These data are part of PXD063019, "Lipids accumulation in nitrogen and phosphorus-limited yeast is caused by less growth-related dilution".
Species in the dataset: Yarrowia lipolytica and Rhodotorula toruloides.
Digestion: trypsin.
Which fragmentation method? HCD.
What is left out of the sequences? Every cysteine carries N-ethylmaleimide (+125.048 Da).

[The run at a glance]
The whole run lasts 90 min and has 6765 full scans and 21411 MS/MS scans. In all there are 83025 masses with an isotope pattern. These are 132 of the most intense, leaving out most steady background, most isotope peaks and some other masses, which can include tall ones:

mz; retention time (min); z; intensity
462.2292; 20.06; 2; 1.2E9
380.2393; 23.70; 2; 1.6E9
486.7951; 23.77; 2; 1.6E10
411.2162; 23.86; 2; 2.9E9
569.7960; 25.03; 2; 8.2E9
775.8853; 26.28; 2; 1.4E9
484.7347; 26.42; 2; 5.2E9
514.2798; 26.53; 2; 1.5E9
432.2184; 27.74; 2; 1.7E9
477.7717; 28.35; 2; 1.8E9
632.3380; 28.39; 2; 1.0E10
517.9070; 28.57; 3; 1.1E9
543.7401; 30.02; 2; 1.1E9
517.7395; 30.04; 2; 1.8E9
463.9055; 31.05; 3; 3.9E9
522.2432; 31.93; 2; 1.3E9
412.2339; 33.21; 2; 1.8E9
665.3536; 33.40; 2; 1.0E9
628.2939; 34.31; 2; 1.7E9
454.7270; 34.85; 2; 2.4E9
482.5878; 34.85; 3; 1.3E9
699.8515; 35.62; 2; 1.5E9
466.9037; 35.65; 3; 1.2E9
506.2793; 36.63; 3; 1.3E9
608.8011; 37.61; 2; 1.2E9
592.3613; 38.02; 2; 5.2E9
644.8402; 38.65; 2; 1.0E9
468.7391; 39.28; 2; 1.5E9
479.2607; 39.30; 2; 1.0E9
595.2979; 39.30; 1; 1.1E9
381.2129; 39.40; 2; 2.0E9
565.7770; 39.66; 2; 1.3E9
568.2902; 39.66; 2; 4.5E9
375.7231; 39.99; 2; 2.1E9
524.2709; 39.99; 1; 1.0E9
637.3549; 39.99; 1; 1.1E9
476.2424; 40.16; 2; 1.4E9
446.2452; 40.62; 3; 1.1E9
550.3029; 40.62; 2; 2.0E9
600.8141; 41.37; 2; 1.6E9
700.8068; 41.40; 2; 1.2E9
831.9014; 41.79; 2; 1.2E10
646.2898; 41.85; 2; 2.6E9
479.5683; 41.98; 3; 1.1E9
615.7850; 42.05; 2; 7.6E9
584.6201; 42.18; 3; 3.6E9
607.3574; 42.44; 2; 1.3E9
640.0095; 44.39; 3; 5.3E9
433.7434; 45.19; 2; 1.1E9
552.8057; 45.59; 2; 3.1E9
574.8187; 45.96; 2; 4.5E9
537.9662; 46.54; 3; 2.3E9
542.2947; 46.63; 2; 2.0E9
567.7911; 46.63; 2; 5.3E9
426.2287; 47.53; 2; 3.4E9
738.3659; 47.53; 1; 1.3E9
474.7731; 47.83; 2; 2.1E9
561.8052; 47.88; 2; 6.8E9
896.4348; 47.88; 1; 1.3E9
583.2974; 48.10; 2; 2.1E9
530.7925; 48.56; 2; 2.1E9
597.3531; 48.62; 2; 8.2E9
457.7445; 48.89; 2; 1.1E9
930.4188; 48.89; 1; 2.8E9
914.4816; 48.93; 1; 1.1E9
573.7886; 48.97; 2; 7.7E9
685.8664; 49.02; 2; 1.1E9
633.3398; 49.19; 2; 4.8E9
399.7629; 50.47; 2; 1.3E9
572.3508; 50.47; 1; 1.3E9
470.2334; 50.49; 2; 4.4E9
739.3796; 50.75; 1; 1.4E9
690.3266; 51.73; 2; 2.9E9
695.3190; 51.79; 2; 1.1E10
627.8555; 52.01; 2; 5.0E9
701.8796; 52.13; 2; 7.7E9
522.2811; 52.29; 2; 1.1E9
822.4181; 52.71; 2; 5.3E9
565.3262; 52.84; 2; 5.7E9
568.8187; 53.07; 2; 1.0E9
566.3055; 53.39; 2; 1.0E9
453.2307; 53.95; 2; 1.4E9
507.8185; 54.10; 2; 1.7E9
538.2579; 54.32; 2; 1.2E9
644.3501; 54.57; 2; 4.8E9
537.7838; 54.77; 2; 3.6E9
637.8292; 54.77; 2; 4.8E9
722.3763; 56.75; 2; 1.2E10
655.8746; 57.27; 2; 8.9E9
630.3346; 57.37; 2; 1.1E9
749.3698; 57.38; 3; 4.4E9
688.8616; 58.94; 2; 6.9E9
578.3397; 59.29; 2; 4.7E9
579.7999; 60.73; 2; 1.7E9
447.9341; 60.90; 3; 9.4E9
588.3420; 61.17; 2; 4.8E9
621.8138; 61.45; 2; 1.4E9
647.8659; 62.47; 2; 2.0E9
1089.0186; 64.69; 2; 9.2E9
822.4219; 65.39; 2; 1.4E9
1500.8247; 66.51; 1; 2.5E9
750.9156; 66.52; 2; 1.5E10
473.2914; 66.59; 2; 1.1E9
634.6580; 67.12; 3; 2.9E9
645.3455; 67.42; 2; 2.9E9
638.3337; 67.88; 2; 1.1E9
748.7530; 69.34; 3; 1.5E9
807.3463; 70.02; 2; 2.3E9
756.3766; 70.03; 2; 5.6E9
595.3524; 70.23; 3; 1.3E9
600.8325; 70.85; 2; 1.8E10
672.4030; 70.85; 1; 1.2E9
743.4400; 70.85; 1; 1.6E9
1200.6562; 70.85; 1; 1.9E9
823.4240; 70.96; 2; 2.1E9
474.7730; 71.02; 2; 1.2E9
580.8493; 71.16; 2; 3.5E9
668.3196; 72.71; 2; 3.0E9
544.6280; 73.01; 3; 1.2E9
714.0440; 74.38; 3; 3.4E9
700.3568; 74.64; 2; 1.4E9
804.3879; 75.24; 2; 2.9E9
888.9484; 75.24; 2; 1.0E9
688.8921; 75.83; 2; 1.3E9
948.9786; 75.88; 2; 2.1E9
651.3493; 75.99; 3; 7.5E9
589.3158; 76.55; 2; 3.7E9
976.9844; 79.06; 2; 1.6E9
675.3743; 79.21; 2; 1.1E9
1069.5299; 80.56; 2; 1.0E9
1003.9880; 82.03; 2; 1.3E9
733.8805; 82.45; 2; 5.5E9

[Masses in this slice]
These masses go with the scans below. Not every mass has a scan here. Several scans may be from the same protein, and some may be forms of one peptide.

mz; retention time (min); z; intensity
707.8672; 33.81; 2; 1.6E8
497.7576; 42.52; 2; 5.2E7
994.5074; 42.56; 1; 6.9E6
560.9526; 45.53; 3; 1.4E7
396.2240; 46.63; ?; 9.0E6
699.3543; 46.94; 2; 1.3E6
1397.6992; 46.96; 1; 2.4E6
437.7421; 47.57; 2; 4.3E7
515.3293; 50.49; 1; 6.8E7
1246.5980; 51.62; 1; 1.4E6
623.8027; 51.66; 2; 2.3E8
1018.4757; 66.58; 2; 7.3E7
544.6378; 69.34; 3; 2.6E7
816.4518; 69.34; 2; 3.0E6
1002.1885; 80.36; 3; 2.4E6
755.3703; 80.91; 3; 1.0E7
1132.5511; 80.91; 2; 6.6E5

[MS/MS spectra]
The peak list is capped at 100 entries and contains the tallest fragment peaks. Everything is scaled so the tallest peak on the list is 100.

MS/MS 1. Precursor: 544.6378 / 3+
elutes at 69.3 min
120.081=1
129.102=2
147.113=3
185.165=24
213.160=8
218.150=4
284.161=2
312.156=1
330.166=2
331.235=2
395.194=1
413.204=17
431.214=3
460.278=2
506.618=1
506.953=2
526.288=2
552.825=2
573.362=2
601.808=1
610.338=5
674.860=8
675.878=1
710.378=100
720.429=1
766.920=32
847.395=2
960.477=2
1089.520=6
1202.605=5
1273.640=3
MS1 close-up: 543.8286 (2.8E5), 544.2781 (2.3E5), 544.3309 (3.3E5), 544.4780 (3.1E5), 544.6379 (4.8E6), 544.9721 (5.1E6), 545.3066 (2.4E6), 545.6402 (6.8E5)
ID: VLAEDRDLFIEIAK
Probability correct: 0.99
From: BY PROTMAP: gi|472580707|gb|EMS18485.1| Pol II transcription elongation factor [Rhodosporidium toruloides NP11] gi|647402933|emb|CDR49121.1| RHTO0S23e01068g1_1 [Rhodosporidium toruloides] (FGENESH: predicted gene_1.53, A0A0K3C6C1)
Identified fragments: 147.113 y1, 218.150 y2, 331.235 y3, 460.278 y4, 573.362 y5, 720.429 y6, 552.825 y9(2+), 610.338 y10(2+), 674.860 y11(2+), 710.378 y12(2+), 766.920 y13(2+), 213.160 b2, 129.102 y1-18, 185.165 a2, 120.081 immonium F

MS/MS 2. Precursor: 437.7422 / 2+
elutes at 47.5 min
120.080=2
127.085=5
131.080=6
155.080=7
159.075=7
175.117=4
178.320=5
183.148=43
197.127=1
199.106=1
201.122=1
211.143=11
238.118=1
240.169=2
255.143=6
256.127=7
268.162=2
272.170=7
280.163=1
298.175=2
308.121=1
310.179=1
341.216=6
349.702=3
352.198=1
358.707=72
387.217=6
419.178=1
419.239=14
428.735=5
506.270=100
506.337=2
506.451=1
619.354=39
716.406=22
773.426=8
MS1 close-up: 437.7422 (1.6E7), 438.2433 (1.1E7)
ID: TGPISFPR
Probability correct: 0.99
From: BY PROTMAP: gi|472580707|gb|EMS18485.1| Pol II transcription elongation factor [Rhodosporidium toruloides NP11] gi|647402933|emb|CDR49121.1| RHTO0S23e01068g1_1 [Rhodosporidium toruloides] (FGENESH: predicted gene_1.53, A0A0K3C6C1)
Identified fragments: 175.117 y1, 272.170 y2, 419.239 y3, 506.270 y4, 619.354 y5, 310.179 y5(2+), 716.406 y6, 358.707 y6(2+), 773.426 y7, 387.217 y7(2+), 159.075 b2, 256.127 b3, 255.143 y2-17, 349.702 y6-18(2+), 238.118 b3-18, 131.080 a2, 428.735 parent-18(2+), 127.085 int(GP-28), 155.080 int(GP), 183.148 int(PI-28), 201.122 int(IS), 211.143 int(PI), 268.162 int(GPI), 280.163 int(PIS-18), 298.175 int(PIS), 120.080 immonium F

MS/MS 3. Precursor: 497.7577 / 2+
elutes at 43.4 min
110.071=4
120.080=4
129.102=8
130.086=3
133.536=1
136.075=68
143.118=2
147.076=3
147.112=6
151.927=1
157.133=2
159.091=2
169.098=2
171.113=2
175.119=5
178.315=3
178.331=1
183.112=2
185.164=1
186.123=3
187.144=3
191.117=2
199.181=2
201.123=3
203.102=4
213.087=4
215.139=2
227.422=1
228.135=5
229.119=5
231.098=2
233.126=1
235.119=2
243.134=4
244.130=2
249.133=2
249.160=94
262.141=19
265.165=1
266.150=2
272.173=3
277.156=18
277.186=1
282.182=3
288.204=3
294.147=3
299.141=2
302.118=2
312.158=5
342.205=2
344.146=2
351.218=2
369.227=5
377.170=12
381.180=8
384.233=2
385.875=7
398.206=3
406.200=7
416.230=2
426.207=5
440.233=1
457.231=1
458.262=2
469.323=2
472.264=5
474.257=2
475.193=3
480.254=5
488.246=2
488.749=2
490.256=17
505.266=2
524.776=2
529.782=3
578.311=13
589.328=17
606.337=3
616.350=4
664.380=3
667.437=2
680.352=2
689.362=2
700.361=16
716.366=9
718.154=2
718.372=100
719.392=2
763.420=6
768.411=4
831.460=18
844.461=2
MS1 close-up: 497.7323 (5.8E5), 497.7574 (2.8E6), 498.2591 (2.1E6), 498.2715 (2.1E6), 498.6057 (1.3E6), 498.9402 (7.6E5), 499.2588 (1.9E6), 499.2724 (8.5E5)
ID: YIEVIDDK
Probability correct: 0.99
From: Golgi phosphoprotein 3 family protein (Rt10032_c10g4354, A0A511KIX2)
Identified fragments: 147.112 y1, 262.141 y2, 377.170 y3, 490.256 y4, 589.328 y5, 718.372 y6, 831.460 y7, 416.230 y7(2+), 277.156 b2, 406.200 b3, 505.266 b4, 129.102 y1-18, 130.086 y1-17, 244.130 y2-18, 700.361 y6-18, 249.160 a2, 488.749 parent-18(2+), 201.123 int(EV-28), 215.139 int(IE-28), 229.119 int(EV), 243.134 int(IE), 342.205 int(IEV), 344.146 int(IDD), 457.231 int(EVID), 136.075 immonium Y

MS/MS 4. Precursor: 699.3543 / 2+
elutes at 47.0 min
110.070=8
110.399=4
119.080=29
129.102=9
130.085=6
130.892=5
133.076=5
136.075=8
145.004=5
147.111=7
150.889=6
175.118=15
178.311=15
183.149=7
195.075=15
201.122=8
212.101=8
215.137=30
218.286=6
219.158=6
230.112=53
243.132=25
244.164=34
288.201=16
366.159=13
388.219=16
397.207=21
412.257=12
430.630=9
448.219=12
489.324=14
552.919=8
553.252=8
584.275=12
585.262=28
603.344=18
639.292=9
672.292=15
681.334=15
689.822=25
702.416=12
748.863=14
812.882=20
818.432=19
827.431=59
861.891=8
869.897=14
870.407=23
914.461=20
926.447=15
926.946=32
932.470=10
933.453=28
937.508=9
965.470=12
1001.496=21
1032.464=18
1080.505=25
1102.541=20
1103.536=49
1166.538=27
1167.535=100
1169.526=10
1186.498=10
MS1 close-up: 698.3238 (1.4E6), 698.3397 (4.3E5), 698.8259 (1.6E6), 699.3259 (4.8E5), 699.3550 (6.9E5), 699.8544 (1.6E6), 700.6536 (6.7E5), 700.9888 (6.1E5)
ID: (pyro)-QALTSSPQNAELR
Probability correct: 0.99
From: BY PROTMAP: gi|472580707|gb|EMS18485.1| Pol II transcription elongation factor [Rhodosporidium toruloides NP11] gi|647402933|emb|CDR49121.1| RHTO0S23e01068g1_1 [Rhodosporidium toruloides] (FGENESH: predicted gene_1.53, A0A0K3C6C1)
Identified fragments: 175.118 y1, 288.201 y2, 827.431 y7, 914.461 y8, 1001.496 y9, 1102.541 y10, 397.207 b4, 553.252 b6-18

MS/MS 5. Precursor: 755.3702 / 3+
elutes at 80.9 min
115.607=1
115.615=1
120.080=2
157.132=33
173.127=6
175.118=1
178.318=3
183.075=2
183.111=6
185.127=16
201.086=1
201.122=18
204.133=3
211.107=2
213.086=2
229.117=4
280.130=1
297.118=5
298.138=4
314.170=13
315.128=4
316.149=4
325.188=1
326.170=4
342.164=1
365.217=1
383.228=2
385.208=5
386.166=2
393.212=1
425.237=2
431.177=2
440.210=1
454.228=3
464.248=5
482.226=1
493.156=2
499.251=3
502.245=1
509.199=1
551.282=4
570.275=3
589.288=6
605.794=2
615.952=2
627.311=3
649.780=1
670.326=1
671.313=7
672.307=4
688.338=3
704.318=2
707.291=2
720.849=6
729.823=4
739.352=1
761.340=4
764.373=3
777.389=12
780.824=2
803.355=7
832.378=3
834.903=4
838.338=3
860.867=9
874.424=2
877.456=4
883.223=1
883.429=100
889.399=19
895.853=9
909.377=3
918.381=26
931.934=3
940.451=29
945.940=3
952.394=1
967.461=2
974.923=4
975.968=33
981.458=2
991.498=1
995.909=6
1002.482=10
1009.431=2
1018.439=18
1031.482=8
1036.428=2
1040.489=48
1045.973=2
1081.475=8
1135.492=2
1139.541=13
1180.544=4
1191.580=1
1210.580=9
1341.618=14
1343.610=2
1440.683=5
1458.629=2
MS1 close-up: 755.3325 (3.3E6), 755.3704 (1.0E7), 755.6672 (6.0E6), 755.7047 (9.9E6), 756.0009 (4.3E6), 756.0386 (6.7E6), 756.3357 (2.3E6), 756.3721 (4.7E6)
ID: AIEANPDLVMAHLGAGAMCVR
Probability correct: 0.99
From: BY PROTMAP: gi|472580707|gb|EMS18485.1| Pol II transcription elongation factor [Rhodosporidium toruloides NP11] gi|647402933|emb|CDR49121.1| RHTO0S23e01068g1_1 [Rhodosporidium toruloides] (FGENESH: predicted gene_1.53, A0A0K3C6C1)
Identified fragments: 175.118 y1, 502.245 y3, 704.318 y5, 761.340 y6, 832.378 y7, 889.399 y8, 1002.482 y9, 1139.541 y10, 570.275 y10(2+), 1210.580 y11, 605.794 y11(2+), 1341.618 y12, 671.313 y12(2+), 1440.683 y13, 720.849 y13(2+), 777.389 y14(2+), 834.903 y15(2+), 883.429 y16(2+), 940.451 y17(2+), 975.968 y18(2+), 1040.489 y19(2+), 185.127 b2, 314.170 b3, 385.208 b4, 499.251 b5, 874.424 y16-18(2+), 931.934 y17-17(2+), 967.461 y18-17(2+), 1031.482 y19-18(2+), 482.226 b5-17, 157.132 a2, 183.075 int(EA-18), 201.086 int(EA), 201.122 int(DL-28), 213.086 int(PD), 229.117 int(DL), 297.118 int(EAN-18), 315.128 int(EAN), 326.170 int(PDL), 425.237 int(PDLV), 440.210 int(NPDL), 627.311 int(PDLVMA)

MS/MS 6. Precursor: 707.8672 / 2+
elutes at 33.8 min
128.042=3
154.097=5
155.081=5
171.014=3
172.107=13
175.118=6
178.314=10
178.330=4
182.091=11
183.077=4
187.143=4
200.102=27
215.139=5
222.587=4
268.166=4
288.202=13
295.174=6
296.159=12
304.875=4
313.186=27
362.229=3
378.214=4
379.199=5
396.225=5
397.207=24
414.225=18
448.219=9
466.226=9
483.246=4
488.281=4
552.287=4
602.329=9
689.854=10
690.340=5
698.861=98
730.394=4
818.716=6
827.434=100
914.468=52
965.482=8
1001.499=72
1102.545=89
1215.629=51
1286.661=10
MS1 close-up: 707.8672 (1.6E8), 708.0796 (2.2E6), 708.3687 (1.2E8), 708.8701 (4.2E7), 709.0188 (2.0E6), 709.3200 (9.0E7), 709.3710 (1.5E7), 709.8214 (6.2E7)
Against scan 4, this peptide measures about 17.03 Da heavier. Recurring here: that scan's y1, y2, y7, y8, y9 and y10.
ID: QALTSSPQNAELR
Probability correct: 0.99
From: BY PROTMAP: gi|472580707|gb|EMS18485.1| Pol II transcription elongation factor [Rhodosporidium toruloides NP11] gi|647402933|emb|CDR49121.1| RHTO0S23e01068g1_1 [Rhodosporidium toruloides] (FGENESH: predicted gene_1.53, A0A0K3C6C1)
Identified fragments: 175.118 y1, 288.202 y2, 488.281 y4, 602.329 y5, 827.434 y7, 414.225 y7(2+), 914.468 y8, 1001.499 y9, 1102.545 y10, 1215.629 y11, 1286.661 y12, 200.102 b2, 313.186 b3, 182.091 b2-18, 183.077 b2-17, 295.174 b3-18, 296.159 b3-17, 396.225 b4-18, 397.207 b4-17, 172.107 a2, 698.861 parent-18(2+), 187.143 int(LT-28), 215.139 int(LT)

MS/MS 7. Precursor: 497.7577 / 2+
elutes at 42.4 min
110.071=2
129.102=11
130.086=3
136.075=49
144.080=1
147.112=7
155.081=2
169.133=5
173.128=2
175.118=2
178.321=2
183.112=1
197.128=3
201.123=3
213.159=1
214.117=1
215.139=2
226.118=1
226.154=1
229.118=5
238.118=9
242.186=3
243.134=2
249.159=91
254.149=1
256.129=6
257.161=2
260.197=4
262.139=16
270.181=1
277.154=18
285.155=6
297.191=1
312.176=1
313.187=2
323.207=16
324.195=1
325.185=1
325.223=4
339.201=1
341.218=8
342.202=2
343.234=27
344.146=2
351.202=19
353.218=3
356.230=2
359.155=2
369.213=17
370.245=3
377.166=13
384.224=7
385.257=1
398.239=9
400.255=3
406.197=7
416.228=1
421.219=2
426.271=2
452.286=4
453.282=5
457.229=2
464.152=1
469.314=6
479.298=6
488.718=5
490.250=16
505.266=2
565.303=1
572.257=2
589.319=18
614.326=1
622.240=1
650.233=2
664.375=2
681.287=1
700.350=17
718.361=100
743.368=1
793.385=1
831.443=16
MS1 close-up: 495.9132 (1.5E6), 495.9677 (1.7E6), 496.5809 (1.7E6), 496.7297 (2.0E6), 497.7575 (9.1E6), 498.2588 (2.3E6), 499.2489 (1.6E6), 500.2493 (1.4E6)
Same precursor as scan 3. Shared peaks include scan 3's y1, y2, y3, y4, y5, y6, y7 and y7(2+).
ID: YIEVIDDK
Probability correct: 0.99
From: Golgi phosphoprotein 3 family protein (Rt10032_c10g4354, A0A511KIX2)
Identified fragments: 147.112 y1, 262.139 y2, 377.166 y3, 490.250 y4, 589.319 y5, 718.361 y6, 831.443 y7, 416.228 y7(2+), 277.154 b2, 406.197 b3, 505.266 b4, 129.102 y1-18, 130.086 y1-17, 359.155 y3-18, 700.350 y6-18, 249.159 a2, 201.123 int(EV-28), 213.159 int(VI), 215.139 int(IE-28), 229.118 int(EV), 243.134 int(IE), 342.202 int(IEV), 344.146 int(IDD), 457.229 int(EVID), 136.075 immonium Y

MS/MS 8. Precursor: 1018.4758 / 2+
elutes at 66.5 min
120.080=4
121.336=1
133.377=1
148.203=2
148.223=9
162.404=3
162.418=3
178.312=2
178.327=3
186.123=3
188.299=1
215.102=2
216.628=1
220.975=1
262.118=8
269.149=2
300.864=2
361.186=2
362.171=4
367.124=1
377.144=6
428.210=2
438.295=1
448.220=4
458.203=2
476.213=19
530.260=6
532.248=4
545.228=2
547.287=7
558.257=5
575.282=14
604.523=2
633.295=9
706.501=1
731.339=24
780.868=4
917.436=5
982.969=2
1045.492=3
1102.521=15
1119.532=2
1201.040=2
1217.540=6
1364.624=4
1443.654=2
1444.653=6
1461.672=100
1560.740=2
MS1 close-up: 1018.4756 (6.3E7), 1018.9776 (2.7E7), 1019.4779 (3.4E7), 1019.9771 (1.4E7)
ID: unassigned

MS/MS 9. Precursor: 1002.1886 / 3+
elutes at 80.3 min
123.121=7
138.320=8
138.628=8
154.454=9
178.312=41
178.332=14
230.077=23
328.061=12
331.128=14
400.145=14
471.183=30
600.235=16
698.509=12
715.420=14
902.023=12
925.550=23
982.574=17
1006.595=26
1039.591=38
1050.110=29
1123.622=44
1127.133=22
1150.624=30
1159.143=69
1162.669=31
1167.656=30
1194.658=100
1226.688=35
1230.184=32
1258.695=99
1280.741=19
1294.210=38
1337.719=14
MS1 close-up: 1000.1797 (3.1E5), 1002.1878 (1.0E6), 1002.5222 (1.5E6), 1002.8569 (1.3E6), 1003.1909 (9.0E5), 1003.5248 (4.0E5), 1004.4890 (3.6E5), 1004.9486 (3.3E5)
ID: DNTSAGAAAM(ox)SPIASHLLLQGGPLAAQNALK
Probability correct: 0.99
From: BY PROTMAP: gi|472580707|gb|EMS18485.1| Pol II transcription elongation factor [Rhodosporidium toruloides NP11] gi|647402933|emb|CDR49121.1| RHTO0S23e01068g1_1 [Rhodosporidium toruloides] (FGENESH: predicted gene_1.53, A0A0K3C6C1)
Identified fragments: 715.420 y7, 925.550 y9, 982.574 y10, 1039.591 y11, 1167.656 y12, 1280.741 y13, 1006.595 y20(2+), 1050.110 y21(2+), 1123.622 y22(2+), 1159.143 y23(2+), 1194.658 y24(2+), 1230.184 y25(2+), 1258.695 y26(2+), 1294.210 y27(2+), 1337.719 y28(2+), 230.077 b2, 331.128 b3, 1150.624 y12-17, 1162.669 y24-64(2+), 1226.688 y26-64(2+), 400.145 b4-18, 471.183 b5-18, 600.235 b7-17

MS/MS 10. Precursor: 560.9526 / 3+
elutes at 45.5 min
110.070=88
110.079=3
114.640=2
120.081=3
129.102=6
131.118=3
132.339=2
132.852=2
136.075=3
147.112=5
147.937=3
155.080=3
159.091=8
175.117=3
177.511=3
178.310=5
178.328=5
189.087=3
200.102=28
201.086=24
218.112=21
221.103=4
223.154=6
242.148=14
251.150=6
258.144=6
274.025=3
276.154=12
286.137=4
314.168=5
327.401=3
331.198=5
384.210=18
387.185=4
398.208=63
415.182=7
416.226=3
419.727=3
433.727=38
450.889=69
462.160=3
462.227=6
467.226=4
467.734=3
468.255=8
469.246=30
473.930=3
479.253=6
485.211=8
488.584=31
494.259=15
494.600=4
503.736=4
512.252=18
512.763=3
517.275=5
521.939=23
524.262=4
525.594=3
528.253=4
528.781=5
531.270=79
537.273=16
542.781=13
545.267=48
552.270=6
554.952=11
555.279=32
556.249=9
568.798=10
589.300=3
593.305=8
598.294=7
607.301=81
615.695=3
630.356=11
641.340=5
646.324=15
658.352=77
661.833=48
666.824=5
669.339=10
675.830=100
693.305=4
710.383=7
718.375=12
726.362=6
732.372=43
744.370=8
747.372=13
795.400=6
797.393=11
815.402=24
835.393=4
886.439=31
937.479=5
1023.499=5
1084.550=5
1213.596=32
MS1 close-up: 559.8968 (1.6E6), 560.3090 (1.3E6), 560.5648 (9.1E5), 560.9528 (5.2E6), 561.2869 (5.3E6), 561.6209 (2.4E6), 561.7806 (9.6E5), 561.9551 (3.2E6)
ID: RTSAELHAAFEHLQA
Probability correct: 0.99
From: BY PROTMAP: gi|472580707|gb|EMS18485.1| Pol II transcription elongation factor [Rhodosporidium toruloides NP11] gi|647402933|emb|CDR49121.1| RHTO0S23e01068g1_1 [Rhodosporidium toruloides] (FGENESH: predicted gene_1.53, A0A0K3C6C1)
Identified fragments: 218.112 y2, 331.198 y3, 468.255 y4, 744.370 y6, 815.402 y7, 886.439 y8, 1023.499 y9, 512.252 y9(2+), 568.798 y10(2+), 416.226 b4, 545.267 b5, 658.352 b6, 795.400 b7, 398.208 b7(2+), 433.727 b8(2+), 937.479 b9, 469.246 b9(2+), 1084.550 b10, 542.781 b10(2+), 1213.596 b11, 607.301 b11(2+), 675.830 b12(2+), 732.372 b13(2+), 201.086 y2-17, 314.168 y3-17, 726.362 y6-18, 797.393 y7-18, 503.736 y9-17(2+), 200.102 b4-17(2+), 598.294 b11-18(2+), 666.824 b12-18(2+), 517.275 a5, 630.356 a6, 554.952 parent-18(3+), 555.279 parent-17(3+), 189.087 int(TS), 223.154 int(LH-28), 242.148 int(LQ), 251.150 int(LH), 485.211 int(AFEH), 110.070 immonium H, 120.081 immonium F

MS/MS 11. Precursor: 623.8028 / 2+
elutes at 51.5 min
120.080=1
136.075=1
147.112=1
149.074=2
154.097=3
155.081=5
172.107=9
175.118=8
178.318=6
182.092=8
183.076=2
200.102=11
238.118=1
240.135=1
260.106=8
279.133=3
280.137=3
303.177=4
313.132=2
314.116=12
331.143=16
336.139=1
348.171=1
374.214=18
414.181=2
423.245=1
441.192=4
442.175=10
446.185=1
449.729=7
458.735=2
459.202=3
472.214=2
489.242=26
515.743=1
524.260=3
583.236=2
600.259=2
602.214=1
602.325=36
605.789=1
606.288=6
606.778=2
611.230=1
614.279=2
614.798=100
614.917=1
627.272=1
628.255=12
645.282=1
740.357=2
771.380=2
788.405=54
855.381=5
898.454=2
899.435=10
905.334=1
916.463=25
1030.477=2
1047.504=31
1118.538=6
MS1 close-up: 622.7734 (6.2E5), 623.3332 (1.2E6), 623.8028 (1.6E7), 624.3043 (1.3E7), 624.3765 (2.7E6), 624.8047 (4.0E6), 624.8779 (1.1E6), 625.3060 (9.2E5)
ID: QAMQWLDAQR
Probability correct: 0.99
From: BY PROTMAP: gi|472585985|gb|EMS23527.1| acyl-CoA thioester hydrolase [Rhodosporidium toruloides NP11] gi|647395616|emb|CDR37178.1| RHTO0S02e11628g1_1 [Rhodosporidium toruloides] (FGENESH: predicted gene_1.82, A0A0K3CAP5)
Identified fragments: 175.118 y1, 303.177 y2, 374.214 y3, 489.242 y4, 602.325 y5, 788.405 y6, 916.463 y7, 458.735 y7(2+), 1047.504 y8, 524.260 y8(2+), 1118.538 y9, 200.102 b2, 331.143 b3, 459.202 b4, 645.282 b5, 472.214 y4-17, 771.380 y6-17, 898.454 y7-18, 899.435 y7-17, 449.729 y7-18(2+), 1030.477 y8-17, 515.743 y8-17(2+), 182.092 b2-18, 183.076 b2-17, 313.132 b3-18, 314.116 b3-17, 441.192 b4-18, 442.175 b4-17, 627.272 b5-18, 628.255 b5-17, 740.357 b6-18, 855.381 b7-18, 172.107 a2, 614.798 parent-18(2+), 260.106 int(MQ), 446.185 int(MQW)

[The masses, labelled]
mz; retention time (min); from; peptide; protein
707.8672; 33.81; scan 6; QALTSSPQNAELR; BY PROTMAP: gi|472580707|gb|EMS18485.1| Pol II transcription elongation factor [Rhodosporidium toruloides NP11] gi|647402933|emb|CDR49121.1| RHTO0S23e01068g1_1 [Rhodosporidium toruloides] (A0A0K3C6C1)
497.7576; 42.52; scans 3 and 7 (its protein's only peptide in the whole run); YIEVIDDK; Golgi phosphoprotein 3 family protein (A0A511KIX2) (rests on one peptide)
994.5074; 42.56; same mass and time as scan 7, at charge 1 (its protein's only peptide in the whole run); YIEVIDDK; Golgi phosphoprotein 3 family protein (A0A511KIX2) (rests on one peptide)
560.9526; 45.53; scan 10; RTSAELHAAFEHLQA; BY PROTMAP: gi|472580707|gb|EMS18485.1| Pol II transcription elongation factor [Rhodosporidium toruloides NP11] gi|647402933|emb|CDR49121.1| RHTO0S23e01068g1_1 [Rhodosporidium toruloides] (A0A0K3C6C1)
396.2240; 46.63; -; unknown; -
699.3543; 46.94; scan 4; (pyro)-QALTSSPQNAELR; BY PROTMAP: gi|472580707|gb|EMS18485.1| Pol II transcription elongation factor [Rhodosporidium toruloides NP11] gi|647402933|emb|CDR49121.1| RHTO0S23e01068g1_1 [Rhodosporidium toruloides] (A0A0K3C6C1)
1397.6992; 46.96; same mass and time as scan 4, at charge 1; (pyro)-QALTSSPQNAELR; BY PROTMAP: gi|472580707|gb|EMS18485.1| Pol II transcription elongation factor [Rhodosporidium toruloides NP11] gi|647402933|emb|CDR49121.1| RHTO0S23e01068g1_1 [Rhodosporidium toruloides] (A0A0K3C6C1)
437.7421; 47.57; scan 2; TGPISFPR; BY PROTMAP: gi|472580707|gb|EMS18485.1| Pol II transcription elongation factor [Rhodosporidium toruloides NP11] gi|647402933|emb|CDR49121.1| RHTO0S23e01068g1_1 [Rhodosporidium toruloides] (A0A0K3C6C1)
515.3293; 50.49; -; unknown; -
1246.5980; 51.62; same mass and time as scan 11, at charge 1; QAMQWLDAQR; BY PROTMAP: gi|472585985|gb|EMS23527.1| acyl-CoA thioester hydrolase [Rhodosporidium toruloides NP11] gi|647395616|emb|CDR37178.1| RHTO0S02e11628g1_1 [Rhodosporidium toruloides] (A0A0K3CAP5)
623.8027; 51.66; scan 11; QAMQWLDAQR; BY PROTMAP: gi|472585985|gb|EMS23527.1| acyl-CoA thioester hydrolase [Rhodosporidium toruloides NP11] gi|647395616|emb|CDR37178.1| RHTO0S02e11628g1_1 [Rhodosporidium toruloides] (A0A0K3CAP5)
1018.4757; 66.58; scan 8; unknown; -
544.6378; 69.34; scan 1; VLAEDRDLFIEIAK; BY PROTMAP: gi|472580707|gb|EMS18485.1| Pol II transcription elongation factor [Rhodosporidium toruloides NP11] gi|647402933|emb|CDR49121.1| RHTO0S23e01068g1_1 [Rhodosporidium toruloides] (A0A0K3C6C1)
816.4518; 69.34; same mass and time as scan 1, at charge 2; VLAEDRDLFIEIAK; BY PROTMAP: gi|472580707|gb|EMS18485.1| Pol II transcription elongation factor [Rhodosporidium toruloides NP11] gi|647402933|emb|CDR49121.1| RHTO0S23e01068g1_1 [Rhodosporidium toruloides] (A0A0K3C6C1)
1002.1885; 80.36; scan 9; DNTSAGAAAM(ox)SPIASHLLLQGGPLAAQNALK; BY PROTMAP: gi|472580707|gb|EMS18485.1| Pol II transcription elongation factor [Rhodosporidium toruloides NP11] gi|647402933|emb|CDR49121.1| RHTO0S23e01068g1_1 [Rhodosporidium toruloides] (A0A0K3C6C1)
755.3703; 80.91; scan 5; AIEANPDLVMAHLGAGAMCVR; BY PROTMAP: gi|472580707|gb|EMS18485.1| Pol II transcription elongation factor [Rhodosporidium toruloides NP11] gi|647402933|emb|CDR49121.1| RHTO0S23e01068g1_1 [Rhodosporidium toruloides] (A0A0K3C6C1)
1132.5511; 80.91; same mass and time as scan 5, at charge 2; AIEANPDLVMAHLGAGAMCVR; BY PROTMAP: gi|472580707|gb|EMS18485.1| Pol II transcription elongation factor [Rhodosporidium toruloides NP11] gi|647402933|emb|CDR49121.1| RHTO0S23e01068g1_1 [Rhodosporidium toruloides] (A0A0K3C6C1)

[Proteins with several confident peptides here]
- Scans 1, 2, 4, 5, 6, 9 and 10: 6 peptides of BY PROTMAP: gi|472580707|gb|EMS18485.1| Pol II transcription elongation factor [Rhodosporidium toruloides NP11] gi|647402933|emb|CDR49121.1| RHTO0S23e01068g1_1 [Rhodosporidium toruloides] (FGENESH: predicted gene_1.53, A0A0K3C6C1). These scans cover residues 137-144, 337-367, 414-434, 523-536, 718-730 and 980-994 of its 1222 residues.